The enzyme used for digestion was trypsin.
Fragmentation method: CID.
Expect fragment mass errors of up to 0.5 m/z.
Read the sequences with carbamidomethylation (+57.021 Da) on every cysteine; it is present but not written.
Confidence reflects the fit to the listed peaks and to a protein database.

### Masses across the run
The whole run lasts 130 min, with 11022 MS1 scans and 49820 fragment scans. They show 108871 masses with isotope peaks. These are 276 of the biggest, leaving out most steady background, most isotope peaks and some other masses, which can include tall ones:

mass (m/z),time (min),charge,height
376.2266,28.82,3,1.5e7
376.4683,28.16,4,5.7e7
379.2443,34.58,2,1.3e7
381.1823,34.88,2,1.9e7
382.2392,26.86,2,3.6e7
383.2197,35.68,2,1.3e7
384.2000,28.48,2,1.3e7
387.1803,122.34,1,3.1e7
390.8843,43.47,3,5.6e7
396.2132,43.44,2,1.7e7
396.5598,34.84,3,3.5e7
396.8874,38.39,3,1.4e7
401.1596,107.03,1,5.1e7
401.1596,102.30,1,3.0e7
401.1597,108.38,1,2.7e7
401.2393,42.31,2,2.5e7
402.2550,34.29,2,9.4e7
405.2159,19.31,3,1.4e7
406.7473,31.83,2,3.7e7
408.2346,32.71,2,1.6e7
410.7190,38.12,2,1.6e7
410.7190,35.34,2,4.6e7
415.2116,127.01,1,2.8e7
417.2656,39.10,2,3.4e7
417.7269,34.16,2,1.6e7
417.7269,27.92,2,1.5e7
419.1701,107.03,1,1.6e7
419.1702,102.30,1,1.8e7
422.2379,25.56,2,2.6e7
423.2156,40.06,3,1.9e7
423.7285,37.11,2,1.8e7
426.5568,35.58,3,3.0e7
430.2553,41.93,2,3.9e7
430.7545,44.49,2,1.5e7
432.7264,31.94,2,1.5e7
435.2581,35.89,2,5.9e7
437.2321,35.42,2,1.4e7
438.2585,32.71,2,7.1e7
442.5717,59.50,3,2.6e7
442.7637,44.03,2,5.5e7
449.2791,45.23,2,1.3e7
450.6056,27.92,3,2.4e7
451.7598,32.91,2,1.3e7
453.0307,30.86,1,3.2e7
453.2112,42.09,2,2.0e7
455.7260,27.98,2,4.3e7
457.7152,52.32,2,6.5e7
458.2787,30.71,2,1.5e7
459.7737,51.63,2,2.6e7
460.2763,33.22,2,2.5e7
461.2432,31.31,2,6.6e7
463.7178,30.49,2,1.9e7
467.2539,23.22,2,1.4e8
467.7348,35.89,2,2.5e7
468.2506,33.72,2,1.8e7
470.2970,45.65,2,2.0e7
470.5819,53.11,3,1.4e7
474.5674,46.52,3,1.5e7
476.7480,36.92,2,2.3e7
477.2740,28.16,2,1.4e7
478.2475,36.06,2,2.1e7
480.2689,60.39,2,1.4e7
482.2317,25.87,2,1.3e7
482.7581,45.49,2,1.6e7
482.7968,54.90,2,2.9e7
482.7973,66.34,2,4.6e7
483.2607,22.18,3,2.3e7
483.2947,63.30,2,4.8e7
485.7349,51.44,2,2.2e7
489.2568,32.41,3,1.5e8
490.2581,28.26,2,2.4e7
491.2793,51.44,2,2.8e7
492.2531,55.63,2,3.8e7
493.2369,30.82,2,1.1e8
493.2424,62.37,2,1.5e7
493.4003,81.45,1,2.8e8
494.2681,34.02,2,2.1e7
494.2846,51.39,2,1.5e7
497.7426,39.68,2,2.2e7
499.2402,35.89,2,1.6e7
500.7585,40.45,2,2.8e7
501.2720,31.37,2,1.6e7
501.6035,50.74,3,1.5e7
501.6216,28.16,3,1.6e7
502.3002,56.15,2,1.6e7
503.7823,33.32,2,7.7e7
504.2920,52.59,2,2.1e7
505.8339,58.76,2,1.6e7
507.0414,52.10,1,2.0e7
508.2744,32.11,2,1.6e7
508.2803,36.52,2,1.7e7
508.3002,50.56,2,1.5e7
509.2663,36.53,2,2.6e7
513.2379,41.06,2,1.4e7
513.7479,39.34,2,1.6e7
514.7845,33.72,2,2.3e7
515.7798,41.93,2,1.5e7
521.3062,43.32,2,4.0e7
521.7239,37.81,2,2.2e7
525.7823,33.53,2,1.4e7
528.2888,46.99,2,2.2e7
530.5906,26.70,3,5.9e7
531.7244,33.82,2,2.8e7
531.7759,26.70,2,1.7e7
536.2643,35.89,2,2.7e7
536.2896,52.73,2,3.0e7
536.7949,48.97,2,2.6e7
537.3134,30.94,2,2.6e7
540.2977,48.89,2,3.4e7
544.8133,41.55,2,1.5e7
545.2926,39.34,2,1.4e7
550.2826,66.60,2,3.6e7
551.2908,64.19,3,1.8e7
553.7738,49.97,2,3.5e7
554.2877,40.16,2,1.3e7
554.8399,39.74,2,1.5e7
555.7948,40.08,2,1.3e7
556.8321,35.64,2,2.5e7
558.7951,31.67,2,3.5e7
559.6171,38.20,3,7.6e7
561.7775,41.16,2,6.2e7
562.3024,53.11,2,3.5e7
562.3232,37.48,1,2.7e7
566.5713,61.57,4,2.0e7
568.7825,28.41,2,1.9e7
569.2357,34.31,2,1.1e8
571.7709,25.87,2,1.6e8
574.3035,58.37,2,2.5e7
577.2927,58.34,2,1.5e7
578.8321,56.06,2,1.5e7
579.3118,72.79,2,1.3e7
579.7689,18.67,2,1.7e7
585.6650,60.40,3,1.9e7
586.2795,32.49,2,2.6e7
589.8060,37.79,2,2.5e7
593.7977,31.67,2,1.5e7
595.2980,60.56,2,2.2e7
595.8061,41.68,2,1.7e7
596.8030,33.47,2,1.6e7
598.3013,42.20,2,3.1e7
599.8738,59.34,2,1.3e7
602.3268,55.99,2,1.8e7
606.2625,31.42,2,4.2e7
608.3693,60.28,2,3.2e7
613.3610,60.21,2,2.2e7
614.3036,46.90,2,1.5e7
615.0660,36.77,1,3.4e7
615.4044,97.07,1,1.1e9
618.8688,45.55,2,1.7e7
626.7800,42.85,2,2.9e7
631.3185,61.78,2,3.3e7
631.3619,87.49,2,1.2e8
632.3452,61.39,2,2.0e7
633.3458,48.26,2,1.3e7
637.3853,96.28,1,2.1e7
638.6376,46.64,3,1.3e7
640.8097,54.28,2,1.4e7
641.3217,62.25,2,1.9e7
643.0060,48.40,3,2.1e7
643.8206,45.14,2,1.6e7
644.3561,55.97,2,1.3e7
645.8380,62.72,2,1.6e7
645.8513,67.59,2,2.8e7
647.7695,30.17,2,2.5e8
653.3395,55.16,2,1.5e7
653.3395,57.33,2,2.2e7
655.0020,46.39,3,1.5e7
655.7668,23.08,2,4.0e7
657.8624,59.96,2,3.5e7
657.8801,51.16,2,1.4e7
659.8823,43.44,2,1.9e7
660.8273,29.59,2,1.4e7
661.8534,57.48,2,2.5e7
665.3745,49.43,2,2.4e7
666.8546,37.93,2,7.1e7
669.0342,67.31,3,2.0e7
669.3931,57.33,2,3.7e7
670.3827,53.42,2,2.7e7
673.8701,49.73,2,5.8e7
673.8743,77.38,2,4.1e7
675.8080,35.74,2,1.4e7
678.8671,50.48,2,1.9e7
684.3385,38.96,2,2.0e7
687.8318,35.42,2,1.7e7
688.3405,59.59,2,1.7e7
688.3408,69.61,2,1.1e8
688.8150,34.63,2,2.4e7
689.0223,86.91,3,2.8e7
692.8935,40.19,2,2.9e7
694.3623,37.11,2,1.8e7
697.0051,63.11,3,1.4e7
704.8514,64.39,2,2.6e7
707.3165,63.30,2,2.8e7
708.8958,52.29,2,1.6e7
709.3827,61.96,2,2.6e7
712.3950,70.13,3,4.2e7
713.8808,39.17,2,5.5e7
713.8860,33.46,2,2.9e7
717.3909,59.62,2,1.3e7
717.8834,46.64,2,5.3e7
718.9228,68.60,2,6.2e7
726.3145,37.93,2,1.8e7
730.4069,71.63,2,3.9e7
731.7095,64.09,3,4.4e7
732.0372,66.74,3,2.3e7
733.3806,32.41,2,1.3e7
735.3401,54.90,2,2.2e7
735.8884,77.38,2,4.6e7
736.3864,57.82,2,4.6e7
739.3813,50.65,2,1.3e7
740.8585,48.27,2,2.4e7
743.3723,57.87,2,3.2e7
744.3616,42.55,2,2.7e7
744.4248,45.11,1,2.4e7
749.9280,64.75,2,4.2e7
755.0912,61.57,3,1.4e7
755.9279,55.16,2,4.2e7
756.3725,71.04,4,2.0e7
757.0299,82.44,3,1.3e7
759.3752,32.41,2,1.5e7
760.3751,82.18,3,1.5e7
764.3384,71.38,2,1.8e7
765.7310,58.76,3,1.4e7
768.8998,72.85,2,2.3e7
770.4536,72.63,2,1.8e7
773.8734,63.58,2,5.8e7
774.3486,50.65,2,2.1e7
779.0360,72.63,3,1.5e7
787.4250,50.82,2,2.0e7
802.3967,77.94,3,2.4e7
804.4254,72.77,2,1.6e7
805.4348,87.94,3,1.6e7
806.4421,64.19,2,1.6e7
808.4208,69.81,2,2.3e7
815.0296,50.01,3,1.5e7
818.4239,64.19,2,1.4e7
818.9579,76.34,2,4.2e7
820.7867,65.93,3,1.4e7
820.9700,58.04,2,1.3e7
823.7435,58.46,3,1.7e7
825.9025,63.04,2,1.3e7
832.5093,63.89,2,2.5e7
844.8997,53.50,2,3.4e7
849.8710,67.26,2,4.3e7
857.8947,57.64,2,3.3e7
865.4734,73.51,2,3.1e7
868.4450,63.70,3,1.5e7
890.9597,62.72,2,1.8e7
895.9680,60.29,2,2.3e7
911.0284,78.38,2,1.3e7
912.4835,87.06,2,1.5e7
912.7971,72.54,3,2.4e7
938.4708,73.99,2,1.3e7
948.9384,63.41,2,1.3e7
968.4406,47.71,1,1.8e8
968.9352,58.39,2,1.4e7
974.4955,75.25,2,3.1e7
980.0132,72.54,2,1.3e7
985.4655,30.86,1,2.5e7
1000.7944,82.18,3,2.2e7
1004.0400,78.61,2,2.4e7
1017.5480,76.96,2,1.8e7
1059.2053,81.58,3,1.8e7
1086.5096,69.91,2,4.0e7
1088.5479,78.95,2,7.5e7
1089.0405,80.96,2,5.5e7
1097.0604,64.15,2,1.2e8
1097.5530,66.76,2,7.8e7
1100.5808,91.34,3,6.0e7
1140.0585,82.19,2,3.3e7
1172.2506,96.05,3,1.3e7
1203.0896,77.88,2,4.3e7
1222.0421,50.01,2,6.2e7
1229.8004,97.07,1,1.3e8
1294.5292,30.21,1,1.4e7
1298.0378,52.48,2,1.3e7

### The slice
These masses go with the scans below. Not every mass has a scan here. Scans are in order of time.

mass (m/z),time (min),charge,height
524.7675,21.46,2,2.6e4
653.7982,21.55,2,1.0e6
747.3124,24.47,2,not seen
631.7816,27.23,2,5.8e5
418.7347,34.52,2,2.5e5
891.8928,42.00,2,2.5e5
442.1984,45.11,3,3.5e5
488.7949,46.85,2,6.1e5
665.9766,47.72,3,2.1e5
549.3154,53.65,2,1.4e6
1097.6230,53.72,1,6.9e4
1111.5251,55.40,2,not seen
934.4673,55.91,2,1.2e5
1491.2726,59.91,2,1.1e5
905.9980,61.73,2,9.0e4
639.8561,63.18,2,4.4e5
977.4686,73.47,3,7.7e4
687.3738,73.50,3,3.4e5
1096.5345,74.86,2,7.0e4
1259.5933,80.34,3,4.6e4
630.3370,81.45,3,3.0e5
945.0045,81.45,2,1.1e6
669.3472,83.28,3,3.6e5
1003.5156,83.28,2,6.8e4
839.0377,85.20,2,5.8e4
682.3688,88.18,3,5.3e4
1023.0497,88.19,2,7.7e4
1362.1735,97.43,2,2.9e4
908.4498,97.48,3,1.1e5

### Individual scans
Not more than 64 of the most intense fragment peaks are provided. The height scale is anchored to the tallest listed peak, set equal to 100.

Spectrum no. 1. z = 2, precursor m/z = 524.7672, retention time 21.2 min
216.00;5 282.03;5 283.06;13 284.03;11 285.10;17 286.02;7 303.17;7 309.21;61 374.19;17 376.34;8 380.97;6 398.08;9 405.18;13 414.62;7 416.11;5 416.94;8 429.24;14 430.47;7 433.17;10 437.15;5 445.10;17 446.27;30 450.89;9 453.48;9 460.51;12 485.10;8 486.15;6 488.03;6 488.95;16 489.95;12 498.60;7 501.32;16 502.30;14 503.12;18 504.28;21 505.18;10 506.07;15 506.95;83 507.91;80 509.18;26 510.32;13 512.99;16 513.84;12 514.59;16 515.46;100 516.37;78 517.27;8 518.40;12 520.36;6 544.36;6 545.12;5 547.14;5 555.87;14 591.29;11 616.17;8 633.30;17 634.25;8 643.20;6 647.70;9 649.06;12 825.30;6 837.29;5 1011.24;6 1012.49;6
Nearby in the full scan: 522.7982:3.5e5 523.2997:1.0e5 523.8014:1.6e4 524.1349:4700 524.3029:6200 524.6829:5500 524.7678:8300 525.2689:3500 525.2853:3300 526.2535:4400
Putative IDs:
1. TNSLISGDNK - medium
Fragment annotation: 376.34 [y3]; 433.17 [y4]; 520.36 [y5]; 633.30 [y6]; 216.00 [b2]; 303.17 [b3]; 503.12 [y5-NH3]; 285.10 [b3-H2O]; 398.08 [b4-H2O]; 616.17 [b6 or y6-NH3]; 515.46 [prec-H2O++]; 634.25 [y6 isotope]

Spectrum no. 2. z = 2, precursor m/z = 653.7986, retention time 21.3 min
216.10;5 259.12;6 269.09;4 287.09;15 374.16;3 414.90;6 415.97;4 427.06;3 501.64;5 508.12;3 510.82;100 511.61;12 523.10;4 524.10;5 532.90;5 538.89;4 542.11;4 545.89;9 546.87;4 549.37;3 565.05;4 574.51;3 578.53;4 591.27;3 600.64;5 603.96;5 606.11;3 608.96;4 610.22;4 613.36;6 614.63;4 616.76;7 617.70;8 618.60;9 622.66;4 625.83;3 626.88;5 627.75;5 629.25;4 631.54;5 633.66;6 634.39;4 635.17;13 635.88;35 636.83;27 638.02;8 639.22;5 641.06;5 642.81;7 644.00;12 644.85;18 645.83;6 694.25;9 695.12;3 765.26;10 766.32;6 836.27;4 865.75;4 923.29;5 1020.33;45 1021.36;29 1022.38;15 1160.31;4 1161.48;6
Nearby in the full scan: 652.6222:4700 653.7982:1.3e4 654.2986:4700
Putative IDs:
1. TGGAPSAACCAGVK - high
Fragment annotation: 374.16 [y4]; 694.25 [y6]; 765.26 [y7]; 836.27 [y8]; 923.29 [y9]; 1020.33 [y10]; 510.82 [y10++]; 216.10 [b3]; 287.09 [b4]; 613.36 [b8]; 269.09 [b4-H2O]; 259.12 [a4]; 644.85 [prec-H2O++]; 695.12 [y6 isotope]; 766.32 [y7 isotope]; 1021.36 [y10 isotope]

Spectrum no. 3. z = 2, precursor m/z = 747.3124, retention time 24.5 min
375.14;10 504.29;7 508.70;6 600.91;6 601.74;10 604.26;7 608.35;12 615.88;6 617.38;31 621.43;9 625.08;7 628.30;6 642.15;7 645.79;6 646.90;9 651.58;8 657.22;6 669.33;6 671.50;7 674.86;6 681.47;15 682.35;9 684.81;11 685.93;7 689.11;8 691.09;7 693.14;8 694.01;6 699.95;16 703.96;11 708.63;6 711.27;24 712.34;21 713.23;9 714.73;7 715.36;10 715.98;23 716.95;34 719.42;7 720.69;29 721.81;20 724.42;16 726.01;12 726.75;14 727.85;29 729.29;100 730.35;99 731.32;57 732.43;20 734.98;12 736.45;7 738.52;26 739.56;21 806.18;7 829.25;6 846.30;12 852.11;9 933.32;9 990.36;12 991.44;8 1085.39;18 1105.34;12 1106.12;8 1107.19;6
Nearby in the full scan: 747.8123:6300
Putative IDs:
1. MEQDGSDENLEAR - high
Fragment annotation: 375.14 [y3]; 731.32 [y6]; 846.30 [y7]; 933.32 [y8]; 990.36 [y9]; 1105.34 [y10]; 617.38 [y11++]; 504.29 [b4]; 829.25 [y7-NH3]; 738.52 [prec-H2O++]; 732.43 [y6 isotope]; 991.44 [y9 isotope]

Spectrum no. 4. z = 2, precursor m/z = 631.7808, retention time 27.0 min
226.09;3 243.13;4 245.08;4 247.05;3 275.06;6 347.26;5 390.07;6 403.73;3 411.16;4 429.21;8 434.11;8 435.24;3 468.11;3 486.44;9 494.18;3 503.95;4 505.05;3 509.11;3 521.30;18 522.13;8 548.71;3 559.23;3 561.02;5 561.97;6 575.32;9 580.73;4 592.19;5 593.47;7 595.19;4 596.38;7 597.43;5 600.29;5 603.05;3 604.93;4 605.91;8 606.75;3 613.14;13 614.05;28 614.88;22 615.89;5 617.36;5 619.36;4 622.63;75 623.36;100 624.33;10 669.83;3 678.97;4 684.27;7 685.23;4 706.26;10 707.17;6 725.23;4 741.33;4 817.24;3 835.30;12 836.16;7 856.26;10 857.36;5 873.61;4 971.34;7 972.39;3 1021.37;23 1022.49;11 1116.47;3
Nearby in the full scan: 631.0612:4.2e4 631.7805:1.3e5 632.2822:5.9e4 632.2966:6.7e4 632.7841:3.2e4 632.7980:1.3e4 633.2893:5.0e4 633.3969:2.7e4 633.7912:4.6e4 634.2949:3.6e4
Putative IDs:
1. QYDN[+0.9840]GYSSSIK - high
Fragment annotation: 347.26 [y3]; 434.11 [y4]; 521.30 [y5]; 684.27 [y6]; 741.33 [y7]; 856.26 [y8]; 429.21 [y8++]; 971.34 [y9]; 486.44 [y9++]; 522.13 [b4]; 243.13 [y2-NH3]; 275.06 [b2-NH3]; 390.07 [b3-NH3]; 561.02 [b5-H2O]; 725.23 [b6-NH3]; 494.18 [a4]; 622.63 [prec-H2O++]; 435.24 [y4 isotope]; 685.23 [y6 isotope]; 857.36 [y8 isotope]; 972.39 [y9 isotope]

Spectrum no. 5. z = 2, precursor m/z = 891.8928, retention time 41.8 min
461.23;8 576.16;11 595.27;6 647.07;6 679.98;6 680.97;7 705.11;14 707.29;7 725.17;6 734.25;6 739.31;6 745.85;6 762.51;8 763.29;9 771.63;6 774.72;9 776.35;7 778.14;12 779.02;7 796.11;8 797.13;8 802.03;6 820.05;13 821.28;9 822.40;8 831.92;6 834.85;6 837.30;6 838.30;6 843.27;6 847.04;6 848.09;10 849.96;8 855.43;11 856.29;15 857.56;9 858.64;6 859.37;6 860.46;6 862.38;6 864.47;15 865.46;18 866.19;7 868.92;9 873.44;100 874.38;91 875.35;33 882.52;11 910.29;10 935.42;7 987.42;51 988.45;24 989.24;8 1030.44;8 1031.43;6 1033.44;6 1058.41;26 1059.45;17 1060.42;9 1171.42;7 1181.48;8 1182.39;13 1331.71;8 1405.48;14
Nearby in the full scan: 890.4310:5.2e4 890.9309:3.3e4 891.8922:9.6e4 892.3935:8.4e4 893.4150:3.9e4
Putative IDs:
1. FSGCCLANPAEDGSGIK - high
Fragment annotation: 461.23 [y5]; 576.16 [y6]; 776.35 [y8]; 873.44 [y9]; 987.42 [y10]; 1058.41 [y11]; 1331.71 [y13]; 774.72 [y15++]; 725.17 [b6]; 796.11 [b7]; 910.29 [b8]; 855.43 [y9-H2O]; 856.29 [y9-NH3]; 707.29 [b6-H2O]; 778.14 [b7-H2O]; 779.02 [b7-H2O isotope]; 988.45 [y10 isotope]; 1059.45 [y11 isotope]

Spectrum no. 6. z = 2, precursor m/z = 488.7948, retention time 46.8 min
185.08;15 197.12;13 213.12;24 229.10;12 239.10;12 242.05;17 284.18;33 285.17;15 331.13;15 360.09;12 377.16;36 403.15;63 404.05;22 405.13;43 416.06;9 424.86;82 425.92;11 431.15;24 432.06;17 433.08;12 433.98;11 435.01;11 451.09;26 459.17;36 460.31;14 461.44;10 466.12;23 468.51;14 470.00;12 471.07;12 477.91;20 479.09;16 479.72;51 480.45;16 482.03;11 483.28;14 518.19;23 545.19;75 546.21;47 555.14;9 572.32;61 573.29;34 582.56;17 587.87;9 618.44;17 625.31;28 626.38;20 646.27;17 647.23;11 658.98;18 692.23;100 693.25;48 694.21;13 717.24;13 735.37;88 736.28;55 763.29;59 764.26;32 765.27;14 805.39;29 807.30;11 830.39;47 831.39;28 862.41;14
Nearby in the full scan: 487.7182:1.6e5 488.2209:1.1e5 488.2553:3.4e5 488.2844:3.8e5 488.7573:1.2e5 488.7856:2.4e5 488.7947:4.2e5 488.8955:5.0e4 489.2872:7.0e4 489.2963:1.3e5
Putative IDs:
1. AGLYLQALK - high
Fragment annotation: 331.13 [y3]; 459.17 [y4]; 572.32 [y5]; 735.37 [y6]; 424.86 [y7++]; 242.05 [b3]; 405.13 [b4]; 518.19 [b5]; 646.27 [b6]; 717.24 [b7]; 830.39 [b8]; 479.72 [prec-H2O++]; 460.31 [y4 isotope]; 736.28 [y6 isotope]

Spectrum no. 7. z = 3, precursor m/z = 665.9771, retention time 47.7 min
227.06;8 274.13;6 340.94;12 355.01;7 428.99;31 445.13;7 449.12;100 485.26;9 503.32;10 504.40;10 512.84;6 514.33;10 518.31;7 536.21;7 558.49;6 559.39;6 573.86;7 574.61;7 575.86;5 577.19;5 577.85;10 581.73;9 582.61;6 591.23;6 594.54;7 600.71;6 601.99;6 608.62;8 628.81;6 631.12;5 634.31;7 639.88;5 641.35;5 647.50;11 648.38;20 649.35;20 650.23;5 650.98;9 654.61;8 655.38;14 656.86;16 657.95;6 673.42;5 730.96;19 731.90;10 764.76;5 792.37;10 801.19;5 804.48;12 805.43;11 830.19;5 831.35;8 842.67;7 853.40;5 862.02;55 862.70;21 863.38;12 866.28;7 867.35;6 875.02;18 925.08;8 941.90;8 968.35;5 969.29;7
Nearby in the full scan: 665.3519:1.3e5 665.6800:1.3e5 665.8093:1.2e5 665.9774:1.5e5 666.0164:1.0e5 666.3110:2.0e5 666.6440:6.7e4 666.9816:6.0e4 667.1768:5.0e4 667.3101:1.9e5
Putative IDs:
1. LCDFN[+0.9840]GTCPVNVDDLKK - fairly high
Fragment annotation: 503.32 [y4]; 831.35 [y7]; 514.33 [y9++]; 594.54 [y10++]; 673.42 [y12++]; 449.12 [y12+++]; 730.96 [y13++]; 804.48 [y14++]; 862.02 [y15++]; 941.90 [y16++]; 274.13 [b2]; 536.21 [b4]; 969.29 [b8]; 518.31 [b4-H2O]; 634.31 [b5-NH3]; 792.37 [b7-NH3]; 485.26 [b8++ or y4-H2O]

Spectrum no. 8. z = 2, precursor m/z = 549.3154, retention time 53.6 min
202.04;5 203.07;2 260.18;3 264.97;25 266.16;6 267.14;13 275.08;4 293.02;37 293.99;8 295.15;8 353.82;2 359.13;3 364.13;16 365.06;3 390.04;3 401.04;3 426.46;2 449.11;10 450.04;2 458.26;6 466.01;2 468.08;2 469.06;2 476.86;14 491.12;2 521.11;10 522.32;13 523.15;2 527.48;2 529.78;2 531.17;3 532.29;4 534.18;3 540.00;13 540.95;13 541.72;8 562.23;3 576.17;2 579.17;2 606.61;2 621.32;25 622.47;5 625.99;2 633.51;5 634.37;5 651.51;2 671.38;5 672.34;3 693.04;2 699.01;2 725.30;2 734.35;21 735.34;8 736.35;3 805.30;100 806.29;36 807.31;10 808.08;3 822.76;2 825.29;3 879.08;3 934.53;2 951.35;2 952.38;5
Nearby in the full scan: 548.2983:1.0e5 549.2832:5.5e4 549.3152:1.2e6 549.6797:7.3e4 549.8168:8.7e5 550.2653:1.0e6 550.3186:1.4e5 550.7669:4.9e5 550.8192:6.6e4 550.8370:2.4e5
Putative IDs:
1. YEAIVYVLK - high
Fragment annotation: 260.18 [y2]; 359.13 [y3]; 522.32 [y4]; 621.32 [y5]; 734.35 [y6]; 805.30 [y7]; 934.53 [y8]; 293.02 [b2]; 364.13 [b3]; 576.17 [b5]; 951.35 [b8]; 275.08 [b2-H2O]; 264.97 [a2]; 449.11 [a4]; 540.00 [prec-H2O++]; 365.06 [b3 isotope]; 523.15 [y4 isotope]; 622.47 [y5 isotope]; 735.34 [y6 isotope]; 806.29 [y7 isotope]

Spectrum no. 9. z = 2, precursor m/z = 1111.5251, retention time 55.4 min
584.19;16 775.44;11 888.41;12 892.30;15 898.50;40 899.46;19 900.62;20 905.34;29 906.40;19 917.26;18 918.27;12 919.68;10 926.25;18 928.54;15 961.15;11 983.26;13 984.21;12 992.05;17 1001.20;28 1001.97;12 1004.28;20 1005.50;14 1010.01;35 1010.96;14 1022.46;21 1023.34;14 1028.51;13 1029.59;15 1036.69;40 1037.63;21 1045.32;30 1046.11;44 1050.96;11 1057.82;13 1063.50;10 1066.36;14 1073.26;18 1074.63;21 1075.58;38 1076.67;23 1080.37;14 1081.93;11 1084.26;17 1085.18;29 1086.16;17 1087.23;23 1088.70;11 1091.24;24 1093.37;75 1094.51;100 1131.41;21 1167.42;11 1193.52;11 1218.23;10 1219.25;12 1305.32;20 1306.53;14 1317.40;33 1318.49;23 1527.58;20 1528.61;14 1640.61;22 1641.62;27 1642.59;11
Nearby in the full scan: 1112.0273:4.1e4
Putative IDs:
1. IYESHVGMSSPEPIINTYAN - fairly high
Fragment annotation: 905.34 [y8]; 1131.41 [y10]; 917.26 [b8]; 1004.28 [b9]; 1091.24 [b10]; 1317.40 [b12]; 1527.58 [b14]; 1640.61 [b15]; 1010.01 [b18++]; 1045.32 [b19++]; 1073.26 [b10-H2O]; 906.40 [y8 isotope]; 918.27 [b8 isotope]; 1318.49 [b12 isotope]; 1528.61 [b14 isotope]; 1641.62 [b15 isotope]

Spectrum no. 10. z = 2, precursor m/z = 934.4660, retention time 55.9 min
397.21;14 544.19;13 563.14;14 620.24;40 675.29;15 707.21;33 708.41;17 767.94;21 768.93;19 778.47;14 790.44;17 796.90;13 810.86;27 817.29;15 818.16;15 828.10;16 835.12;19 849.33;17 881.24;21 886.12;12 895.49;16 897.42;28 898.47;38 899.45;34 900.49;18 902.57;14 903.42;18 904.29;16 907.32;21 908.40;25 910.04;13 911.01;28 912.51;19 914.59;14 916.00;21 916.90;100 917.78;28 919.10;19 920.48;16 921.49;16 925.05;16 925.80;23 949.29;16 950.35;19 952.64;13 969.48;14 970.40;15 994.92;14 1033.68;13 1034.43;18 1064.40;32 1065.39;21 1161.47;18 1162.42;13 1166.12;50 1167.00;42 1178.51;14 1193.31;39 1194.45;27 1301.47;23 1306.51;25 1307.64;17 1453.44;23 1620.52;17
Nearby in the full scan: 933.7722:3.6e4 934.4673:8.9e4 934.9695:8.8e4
Putative IDs:
1. SLTIFIEDNQSGSEVTK - high
Fragment annotation: 563.14 [y5]; 620.24 [y6]; 707.21 [y7]; 949.29 [y9]; 1064.40 [y10]; 1193.31 [y11]; 1306.51 [y12]; 1453.44 [y13]; 675.29 [b6]; 1161.47 [b10]; 1620.52 [b15]; 817.29 [y8-H2O]; 397.21 [b4-H2O]; 544.19 [b5-H2O]; 1065.39 [y10 isotope]; 1162.42 [b10 isotope]; 1194.45 [y11 isotope]; 1307.64 [y12 isotope]

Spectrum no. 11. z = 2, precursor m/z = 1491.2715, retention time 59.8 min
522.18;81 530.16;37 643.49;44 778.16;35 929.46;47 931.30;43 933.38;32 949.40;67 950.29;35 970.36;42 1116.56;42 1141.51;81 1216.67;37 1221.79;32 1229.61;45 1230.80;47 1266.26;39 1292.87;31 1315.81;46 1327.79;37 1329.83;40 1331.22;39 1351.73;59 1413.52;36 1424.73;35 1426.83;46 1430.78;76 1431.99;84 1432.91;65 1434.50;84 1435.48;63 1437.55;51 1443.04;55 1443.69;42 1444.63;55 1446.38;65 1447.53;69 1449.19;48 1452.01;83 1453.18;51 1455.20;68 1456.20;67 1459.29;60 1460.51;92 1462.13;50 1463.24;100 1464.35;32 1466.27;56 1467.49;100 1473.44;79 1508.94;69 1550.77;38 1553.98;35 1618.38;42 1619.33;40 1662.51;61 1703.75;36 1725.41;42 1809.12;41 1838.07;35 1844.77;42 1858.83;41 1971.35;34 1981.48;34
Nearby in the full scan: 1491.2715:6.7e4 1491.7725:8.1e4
Putative IDs:
1. THVLAPSATAPGATTSTSLTWGGGDLVAVGGK selected as M+1 - medium
Fragment annotation: 530.16 [y6]; 643.49 [y7]; 929.46 [y11]; 1216.67 [y13]; 1329.83 [y14]; 522.18 [b5]; 949.40 [b10]; 950.29 [b10 isotope]

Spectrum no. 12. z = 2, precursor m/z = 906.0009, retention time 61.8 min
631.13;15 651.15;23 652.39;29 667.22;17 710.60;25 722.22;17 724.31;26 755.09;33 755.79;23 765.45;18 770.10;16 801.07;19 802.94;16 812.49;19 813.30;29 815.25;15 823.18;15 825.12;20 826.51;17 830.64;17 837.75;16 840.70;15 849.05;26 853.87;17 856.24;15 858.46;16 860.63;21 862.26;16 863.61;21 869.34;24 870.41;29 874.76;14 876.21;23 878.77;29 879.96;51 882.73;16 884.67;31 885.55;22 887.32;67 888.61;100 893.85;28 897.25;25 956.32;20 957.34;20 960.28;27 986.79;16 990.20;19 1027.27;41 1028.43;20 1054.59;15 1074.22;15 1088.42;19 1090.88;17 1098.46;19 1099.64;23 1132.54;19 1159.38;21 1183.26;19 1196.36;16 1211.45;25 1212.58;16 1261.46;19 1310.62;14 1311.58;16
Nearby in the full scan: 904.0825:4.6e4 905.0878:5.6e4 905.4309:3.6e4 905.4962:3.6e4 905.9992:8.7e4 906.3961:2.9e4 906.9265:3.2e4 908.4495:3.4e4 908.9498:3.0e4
Putative IDs:
1. ITGDIVLAAAYAHELPR selected as M+1 - high
Fragment annotation: 651.15 [y5]; 722.22 [y6]; 956.32 [y8]; 1027.27 [y9]; 1098.46 [y10]; 1211.45 [y11]; 1310.62 [y12]; 1088.42 [b11]; 1159.38 [b12]; 1028.43 [y9 isotope]; 1212.58 [y11 isotope]

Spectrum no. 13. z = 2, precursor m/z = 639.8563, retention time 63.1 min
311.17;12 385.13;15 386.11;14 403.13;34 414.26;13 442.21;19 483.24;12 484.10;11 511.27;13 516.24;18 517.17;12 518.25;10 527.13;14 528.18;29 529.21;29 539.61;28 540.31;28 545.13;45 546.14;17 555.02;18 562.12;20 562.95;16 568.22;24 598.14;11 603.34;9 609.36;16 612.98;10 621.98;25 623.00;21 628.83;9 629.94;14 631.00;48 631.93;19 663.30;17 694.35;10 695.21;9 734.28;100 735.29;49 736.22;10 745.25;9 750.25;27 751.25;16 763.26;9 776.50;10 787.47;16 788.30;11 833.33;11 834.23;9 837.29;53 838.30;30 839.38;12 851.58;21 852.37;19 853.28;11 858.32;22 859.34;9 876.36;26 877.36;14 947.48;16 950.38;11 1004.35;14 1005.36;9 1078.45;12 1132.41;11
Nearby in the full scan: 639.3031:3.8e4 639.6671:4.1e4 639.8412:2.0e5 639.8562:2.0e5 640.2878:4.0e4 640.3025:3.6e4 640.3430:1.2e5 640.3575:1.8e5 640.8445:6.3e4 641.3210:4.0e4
Putative IDs:
1. GLSALSSFLQQK - high
Fragment annotation: 403.13 [y3]; 516.24 [y4]; 663.30 [y5]; 750.25 [y6]; 837.29 [y7]; 950.38 [y8]; 442.21 [b5]; 763.26 [b8]; 876.36 [b9]; 1132.41 [b11]; 385.13 [y3-H2O]; 311.17 [b4-H2O]; 598.14 [b7-H2O]; 745.25 [b8-H2O]; 858.32 [b9-H2O]; 414.26 [a5]; 511.27 [y9++ or b6-H2O]; 631.00 [prec-H2O++]; 751.25 [y6 isotope]; 838.30 [y7 isotope]; 859.34 [b9-H2O isotope]; 877.36 [b9 isotope]

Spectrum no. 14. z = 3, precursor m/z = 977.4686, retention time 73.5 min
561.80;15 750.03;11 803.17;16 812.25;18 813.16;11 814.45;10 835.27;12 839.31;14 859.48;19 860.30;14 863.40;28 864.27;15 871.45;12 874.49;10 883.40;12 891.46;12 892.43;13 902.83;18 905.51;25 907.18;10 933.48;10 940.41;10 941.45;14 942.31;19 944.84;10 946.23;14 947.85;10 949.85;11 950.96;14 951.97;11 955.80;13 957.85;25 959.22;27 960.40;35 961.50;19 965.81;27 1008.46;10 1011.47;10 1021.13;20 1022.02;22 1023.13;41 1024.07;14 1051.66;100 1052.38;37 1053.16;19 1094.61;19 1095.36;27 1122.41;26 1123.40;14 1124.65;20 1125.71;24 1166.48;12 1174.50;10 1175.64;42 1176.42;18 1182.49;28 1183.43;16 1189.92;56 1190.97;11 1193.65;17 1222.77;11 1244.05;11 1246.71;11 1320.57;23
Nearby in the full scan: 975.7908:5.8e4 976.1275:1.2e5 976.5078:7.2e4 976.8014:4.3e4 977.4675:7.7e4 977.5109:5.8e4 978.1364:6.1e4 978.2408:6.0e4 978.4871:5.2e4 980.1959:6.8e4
Putative IDs: none found

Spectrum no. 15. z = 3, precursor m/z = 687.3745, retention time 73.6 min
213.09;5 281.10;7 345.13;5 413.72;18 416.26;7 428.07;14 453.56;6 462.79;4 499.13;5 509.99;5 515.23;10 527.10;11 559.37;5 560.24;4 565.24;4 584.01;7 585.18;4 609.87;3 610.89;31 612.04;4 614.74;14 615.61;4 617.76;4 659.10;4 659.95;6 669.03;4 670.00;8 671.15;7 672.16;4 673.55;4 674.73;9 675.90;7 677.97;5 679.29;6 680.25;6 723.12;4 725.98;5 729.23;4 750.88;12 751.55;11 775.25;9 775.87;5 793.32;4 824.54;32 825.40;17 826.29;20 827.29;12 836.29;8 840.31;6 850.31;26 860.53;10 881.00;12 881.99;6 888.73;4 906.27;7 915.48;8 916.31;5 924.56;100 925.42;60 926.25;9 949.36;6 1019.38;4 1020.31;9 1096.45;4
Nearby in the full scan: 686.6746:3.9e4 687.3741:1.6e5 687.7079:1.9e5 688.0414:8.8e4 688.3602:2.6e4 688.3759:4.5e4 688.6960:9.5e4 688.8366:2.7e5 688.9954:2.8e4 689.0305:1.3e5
Putative IDs:
1. VLSLFLDYALVPGSEAHTK - high
Fragment annotation: 729.23 [y7]; 826.29 [y8]; 413.72 [y8++]; 750.88 [y14++]; 824.54 [y15++]; 881.00 [y16++]; 924.56 [y17++]; 213.09 [b2]; 673.55 [b6]; 915.48 [y17-H2O++]; 610.89 [y17-H2O+++]; 827.29 [y8 isotope]

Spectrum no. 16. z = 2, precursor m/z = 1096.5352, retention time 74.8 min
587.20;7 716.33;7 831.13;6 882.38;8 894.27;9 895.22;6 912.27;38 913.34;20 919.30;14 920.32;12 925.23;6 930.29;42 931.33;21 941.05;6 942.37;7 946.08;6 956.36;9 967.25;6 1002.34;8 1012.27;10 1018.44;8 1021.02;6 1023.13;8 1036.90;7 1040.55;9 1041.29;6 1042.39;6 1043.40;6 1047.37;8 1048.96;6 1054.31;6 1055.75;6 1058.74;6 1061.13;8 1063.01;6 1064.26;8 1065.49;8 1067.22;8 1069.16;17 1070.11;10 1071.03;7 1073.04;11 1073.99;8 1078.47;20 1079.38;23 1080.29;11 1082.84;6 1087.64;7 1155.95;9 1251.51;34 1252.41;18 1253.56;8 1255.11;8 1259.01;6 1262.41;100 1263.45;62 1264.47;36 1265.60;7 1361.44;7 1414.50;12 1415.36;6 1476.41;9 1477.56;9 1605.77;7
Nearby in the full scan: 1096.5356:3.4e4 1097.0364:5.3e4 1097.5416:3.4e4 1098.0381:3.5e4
Putative IDs:
1. DSVATLEDVPFVDNDVTLDK - fairly high
Fragment annotation: 919.30 [y8]; 1018.44 [y9]; 1262.41 [y11]; 1361.44 [y12]; 1476.41 [y13]; 1605.77 [y14]; 587.20 [b6]; 716.33 [b7]; 831.13 [b8]; 930.29 [b9]; 912.27 [b9-H2O]; 913.34 [b9-H2O isotope]; 931.33 [b9 isotope]; 1263.45 [y11 isotope]; 1477.56 [y13 isotope]

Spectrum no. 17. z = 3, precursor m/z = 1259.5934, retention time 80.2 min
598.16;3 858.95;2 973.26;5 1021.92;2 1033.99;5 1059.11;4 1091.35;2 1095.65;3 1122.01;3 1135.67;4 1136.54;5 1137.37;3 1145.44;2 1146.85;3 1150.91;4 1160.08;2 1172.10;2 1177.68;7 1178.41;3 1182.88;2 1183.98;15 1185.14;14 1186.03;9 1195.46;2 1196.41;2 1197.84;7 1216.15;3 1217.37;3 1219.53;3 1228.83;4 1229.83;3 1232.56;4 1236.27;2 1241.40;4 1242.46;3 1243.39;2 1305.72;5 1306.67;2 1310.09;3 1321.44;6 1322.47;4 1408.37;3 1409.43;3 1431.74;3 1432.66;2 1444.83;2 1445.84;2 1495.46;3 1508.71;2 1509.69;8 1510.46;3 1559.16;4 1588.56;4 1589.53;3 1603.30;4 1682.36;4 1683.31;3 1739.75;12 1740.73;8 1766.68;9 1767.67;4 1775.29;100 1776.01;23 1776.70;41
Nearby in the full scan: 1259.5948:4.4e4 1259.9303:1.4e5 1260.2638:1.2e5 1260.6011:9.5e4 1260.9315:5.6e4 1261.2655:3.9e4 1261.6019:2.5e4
Putative IDs:
1. DAPMFVVGVNEHEYKPDLDIVSNASCTTNCLAPL - fairly high
Fragment annotation: 1136.54 [y10]; 1321.44 [y12]; 1588.56 [b14]; 1135.67 [b20++]; 1739.75 [b31++]; 1775.29 [b32++]; 1183.98 [b32+++]; 1766.68 [b32-NH3++]; 1137.37 [y10 isotope]; 1322.47 [y12 isotope]; 1589.53 [b14 isotope]

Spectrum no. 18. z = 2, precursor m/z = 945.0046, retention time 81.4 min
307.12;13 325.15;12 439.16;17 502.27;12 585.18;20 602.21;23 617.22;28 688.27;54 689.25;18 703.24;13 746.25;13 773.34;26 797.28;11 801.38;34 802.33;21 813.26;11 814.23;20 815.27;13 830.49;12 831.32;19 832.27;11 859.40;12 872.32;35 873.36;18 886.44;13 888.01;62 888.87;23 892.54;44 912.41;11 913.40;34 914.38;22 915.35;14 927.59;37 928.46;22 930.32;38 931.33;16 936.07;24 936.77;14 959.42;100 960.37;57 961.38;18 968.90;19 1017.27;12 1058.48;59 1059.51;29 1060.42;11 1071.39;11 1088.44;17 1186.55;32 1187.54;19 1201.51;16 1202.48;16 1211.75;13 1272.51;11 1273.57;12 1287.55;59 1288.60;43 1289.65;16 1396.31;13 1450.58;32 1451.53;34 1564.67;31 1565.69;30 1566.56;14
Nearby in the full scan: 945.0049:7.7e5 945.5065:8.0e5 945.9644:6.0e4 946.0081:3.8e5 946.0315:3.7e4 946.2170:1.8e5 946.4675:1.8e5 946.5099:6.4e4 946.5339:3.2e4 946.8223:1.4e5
Putative IDs:
1. NPLNYTQVSALADEILK - high
Fragment annotation: 502.27 [y4]; 617.22 [y5]; 688.27 [y6]; 801.38 [y7]; 872.32 [y8]; 959.42 [y9]; 1058.48 [y10]; 1186.55 [y11]; 1287.55 [y12]; 1450.58 [y13]; 1564.67 [y14]; 888.01 [y16++]; 325.15 [b3]; 439.16 [b4]; 602.21 [b5]; 703.24 [b6]; 831.32 [b7]; 930.32 [b8]; 1017.27 [b9]; 1088.44 [b10]; 1201.51 [b11]; 1272.51 [b12]; 830.49 [y15-H2O++]; 307.12 [b3-H2O]; 585.18 [b5-NH3]; 813.26 [b7-H2O]; 814.23 [b7-NH3]; 912.41 [b8-H2O]; 1071.39 [b10-NH3]; 936.07 [prec-H2O++]; 689.25 [y6 isotope]; 802.33 [y7 isotope]; 815.27 [b7-NH3 isotope]; 832.27 [b7 isotope]; 873.36 [y8 isotope]; 931.33 [b8 isotope]; 960.37 [y9 isotope]; 1059.51 [y10 isotope]; 1187.54 [y11 isotope]; 1202.48 [b11 isotope]; 1288.60 [y12 isotope]; 1451.53 [y13 isotope]; 1565.69 [y14 isotope]

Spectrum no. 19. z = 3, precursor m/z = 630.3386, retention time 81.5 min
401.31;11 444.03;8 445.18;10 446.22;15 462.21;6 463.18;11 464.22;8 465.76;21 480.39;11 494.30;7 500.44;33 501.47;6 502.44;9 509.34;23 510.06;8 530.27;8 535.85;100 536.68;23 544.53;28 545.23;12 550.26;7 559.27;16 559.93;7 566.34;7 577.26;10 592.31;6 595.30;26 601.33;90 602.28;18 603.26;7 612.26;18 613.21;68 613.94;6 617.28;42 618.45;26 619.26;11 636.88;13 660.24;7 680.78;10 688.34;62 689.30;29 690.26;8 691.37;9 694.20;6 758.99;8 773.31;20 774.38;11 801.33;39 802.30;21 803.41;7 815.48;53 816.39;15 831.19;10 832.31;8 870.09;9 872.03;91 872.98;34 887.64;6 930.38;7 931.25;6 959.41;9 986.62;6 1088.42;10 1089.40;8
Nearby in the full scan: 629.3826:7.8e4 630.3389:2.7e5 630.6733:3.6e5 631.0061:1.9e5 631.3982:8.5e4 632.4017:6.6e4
The same neutral mass as scan 18, at another charge and at about the same time. Recurring here: scan 18's b8, b10, y4, y5, y6, y7 and y9.
Putative IDs:
1. NPLNYTQVSALADEILK - high
Fragment annotation: 502.44 [y4]; 617.28 [y5]; 688.34 [y6]; 801.33 [y7]; 401.31 [y7++]; 959.41 [y9]; 480.39 [y9++]; 930.38 [b8]; 465.76 [b8++]; 509.34 [b9++]; 1088.42 [b10]; 545.23 [b10++]; 601.33 [b11++]; 636.88 [b12++]; 694.20 [b13++]; 758.99 [b14++]; 815.48 [b15++]; 872.03 [b16++]; 500.44 [b9-H2O++]; 535.85 [b10-H2O++]; 592.31 [b11-H2O++]; 689.30 [y6 isotope]; 802.30 [y7 isotope]; 1089.40 [b10 isotope]

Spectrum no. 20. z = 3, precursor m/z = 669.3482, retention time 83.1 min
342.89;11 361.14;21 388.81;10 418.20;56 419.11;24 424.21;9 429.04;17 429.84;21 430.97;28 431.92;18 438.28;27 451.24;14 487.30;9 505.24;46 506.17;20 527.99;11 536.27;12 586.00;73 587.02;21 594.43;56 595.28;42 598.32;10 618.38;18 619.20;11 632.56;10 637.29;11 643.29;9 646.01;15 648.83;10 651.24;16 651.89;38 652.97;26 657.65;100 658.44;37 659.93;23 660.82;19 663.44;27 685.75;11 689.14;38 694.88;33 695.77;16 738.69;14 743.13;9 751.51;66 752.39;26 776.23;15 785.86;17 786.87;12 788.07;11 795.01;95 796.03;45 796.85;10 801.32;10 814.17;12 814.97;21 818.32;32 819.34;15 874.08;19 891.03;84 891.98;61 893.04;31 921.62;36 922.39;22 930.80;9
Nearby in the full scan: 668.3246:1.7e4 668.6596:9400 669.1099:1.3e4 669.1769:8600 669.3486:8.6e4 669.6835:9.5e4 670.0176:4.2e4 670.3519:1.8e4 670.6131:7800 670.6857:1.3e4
Putative IDs:
1. HGSDMFLLSTVEALSGTIK - high
Fragment annotation: 361.14 [y3]; 418.20 [y4]; 505.24 [y5]; 618.38 [y6]; 689.14 [y7]; 818.32 [y8]; 527.99 [b5]; 451.24 [b8++]; 694.88 [b13++]; 751.51 [b14++]; 795.01 [b15++]; 874.08 [b17++]; 663.44 [prec-H2O+++]; 506.17 [y5 isotope]; 819.34 [y8 isotope]

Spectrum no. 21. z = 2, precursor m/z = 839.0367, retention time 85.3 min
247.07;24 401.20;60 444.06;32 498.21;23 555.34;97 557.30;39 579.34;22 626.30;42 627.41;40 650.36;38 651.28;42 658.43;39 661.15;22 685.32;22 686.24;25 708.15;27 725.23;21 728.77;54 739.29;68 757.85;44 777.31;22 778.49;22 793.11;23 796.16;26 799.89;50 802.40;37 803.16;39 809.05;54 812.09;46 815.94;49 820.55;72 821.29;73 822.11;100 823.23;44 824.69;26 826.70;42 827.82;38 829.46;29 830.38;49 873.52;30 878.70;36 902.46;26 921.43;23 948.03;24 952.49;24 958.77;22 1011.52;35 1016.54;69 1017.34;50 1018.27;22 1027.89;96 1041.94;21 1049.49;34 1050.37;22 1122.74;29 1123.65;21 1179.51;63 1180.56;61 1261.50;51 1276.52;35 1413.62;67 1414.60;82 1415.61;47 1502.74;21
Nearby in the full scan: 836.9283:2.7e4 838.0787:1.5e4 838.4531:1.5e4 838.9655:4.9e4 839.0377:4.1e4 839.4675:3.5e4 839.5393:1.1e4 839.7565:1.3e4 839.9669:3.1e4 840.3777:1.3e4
Putative IDs:
1. ALLSRIRAAVQPLIR - medium
Fragment annotation: 401.20 [y3]; 498.21 [y4]; 626.30 [y5]; 725.23 [y6]; 796.16 [y7]; 952.49 [b9]; 1179.51 [b11]; 1276.52 [b12]; 1502.74 [b14]; 830.38 [prec-H2O++]

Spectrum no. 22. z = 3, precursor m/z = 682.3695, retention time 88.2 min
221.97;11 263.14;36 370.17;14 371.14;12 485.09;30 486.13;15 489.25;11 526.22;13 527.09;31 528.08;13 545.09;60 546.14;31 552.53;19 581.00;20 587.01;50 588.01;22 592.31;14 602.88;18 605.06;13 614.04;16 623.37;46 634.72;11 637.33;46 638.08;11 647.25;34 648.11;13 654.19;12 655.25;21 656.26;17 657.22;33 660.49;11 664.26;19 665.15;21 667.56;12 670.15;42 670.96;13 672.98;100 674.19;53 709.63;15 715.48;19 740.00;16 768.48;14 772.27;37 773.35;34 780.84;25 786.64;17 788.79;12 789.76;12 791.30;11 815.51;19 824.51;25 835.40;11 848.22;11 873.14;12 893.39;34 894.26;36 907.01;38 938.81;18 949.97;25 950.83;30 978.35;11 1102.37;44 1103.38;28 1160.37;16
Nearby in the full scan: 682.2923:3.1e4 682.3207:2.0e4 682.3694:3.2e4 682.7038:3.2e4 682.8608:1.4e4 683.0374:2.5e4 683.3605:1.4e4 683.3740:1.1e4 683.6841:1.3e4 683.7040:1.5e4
Putative IDs:
1. AVLNPMAAMFGGIVGQEVLK - fairly high
Fragment annotation: 672.98 [y6]; 772.27 [y7]; 824.51 [y16++]; 552.53 [b11++]; 1160.37 [b12]; 581.00 [b12++]; 637.33 [b13++]; 715.48 [b15++]; 893.39 [b18++]; 949.97 [b19++]; 655.25 [y6-H2O]

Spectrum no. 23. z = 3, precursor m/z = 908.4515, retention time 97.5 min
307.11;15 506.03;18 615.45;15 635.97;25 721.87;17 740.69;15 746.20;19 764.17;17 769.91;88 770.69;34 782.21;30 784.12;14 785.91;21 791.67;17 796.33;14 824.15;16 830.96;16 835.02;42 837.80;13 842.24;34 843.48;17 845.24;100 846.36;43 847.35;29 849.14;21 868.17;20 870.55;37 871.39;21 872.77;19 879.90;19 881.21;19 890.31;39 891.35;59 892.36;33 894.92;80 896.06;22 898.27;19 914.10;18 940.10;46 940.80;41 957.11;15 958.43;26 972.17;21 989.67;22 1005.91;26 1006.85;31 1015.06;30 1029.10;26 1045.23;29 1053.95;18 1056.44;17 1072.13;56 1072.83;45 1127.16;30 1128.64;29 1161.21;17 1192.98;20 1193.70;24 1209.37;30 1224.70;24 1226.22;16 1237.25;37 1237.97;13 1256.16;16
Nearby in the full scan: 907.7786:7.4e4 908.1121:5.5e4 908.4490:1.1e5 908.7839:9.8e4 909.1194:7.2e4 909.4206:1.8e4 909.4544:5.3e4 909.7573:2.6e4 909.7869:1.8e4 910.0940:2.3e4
Putative IDs:
1. FQELVEVPWEGATTVAALFEQACK - fairly high
Fragment annotation: 307.11 [y2]; 506.03 [y4]; 782.21 [y6]; 1237.25 [y11]; 891.35 [y16++]; 940.10 [y17++]; 989.67 [y18++]; 1053.95 [y19++]; 1224.70 [y22++]; 746.20 [b6]; 845.24 [b7]; 1209.37 [b22++]; 764.17 [y6-H2O]; 835.02 [b15-H2O++]; 870.55 [b16-H2O++]; 846.36 [b7 isotope]

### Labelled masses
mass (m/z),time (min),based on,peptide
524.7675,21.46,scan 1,TNSLISGDNK (uncertain)
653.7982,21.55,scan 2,TGGAPSAACCAGVK
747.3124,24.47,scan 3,MEQDGSDENLEAR
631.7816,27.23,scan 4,QYDN[+0.9840]GYSSSIK
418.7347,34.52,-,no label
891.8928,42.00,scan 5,FSGCCLANPAEDGSGIK
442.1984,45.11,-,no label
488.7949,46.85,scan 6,AGLYLQALK
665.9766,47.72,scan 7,LCDFN[+0.9840]GTCPVNVDDLKK
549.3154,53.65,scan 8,YEAIVYVLK
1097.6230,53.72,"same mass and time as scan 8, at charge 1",YEAIVYVLK
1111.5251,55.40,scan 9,IYESHVGMSSPEPIINTYAN
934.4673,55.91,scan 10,SLTIFIEDNQSGSEVTK
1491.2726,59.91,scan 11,THVLAPSATAPGATTSTSLTWGGGDLVAVGGK selected as M+1 (uncertain)
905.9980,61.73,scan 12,ITGDIVLAAAYAHELPR selected as M+1
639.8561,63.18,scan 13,GLSALSSFLQQK
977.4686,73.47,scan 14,no label
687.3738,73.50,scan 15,VLSLFLDYALVPGSEAHTK
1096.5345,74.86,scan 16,DSVATLEDVPFVDNDVTLDK
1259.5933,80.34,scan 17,DAPMFVVGVNEHEYKPDLDIVSNASCTTNCLAPL
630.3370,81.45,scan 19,NPLNYTQVSALADEILK
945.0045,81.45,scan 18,NPLNYTQVSALADEILK
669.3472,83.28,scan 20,HGSDMFLLSTVEALSGTIK
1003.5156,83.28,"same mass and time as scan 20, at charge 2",HGSDMFLLSTVEALSGTIK
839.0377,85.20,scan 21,ALLSRIRAAVQPLIR (uncertain)
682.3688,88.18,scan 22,AVLNPMAAMFGGIVGQEVLK
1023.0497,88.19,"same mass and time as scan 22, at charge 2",AVLNPMAAMFGGIVGQEVLK
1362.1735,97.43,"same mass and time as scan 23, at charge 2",FQELVEVPWEGATTVAALFEQACK
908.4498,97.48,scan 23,FQELVEVPWEGATTVAALFEQACK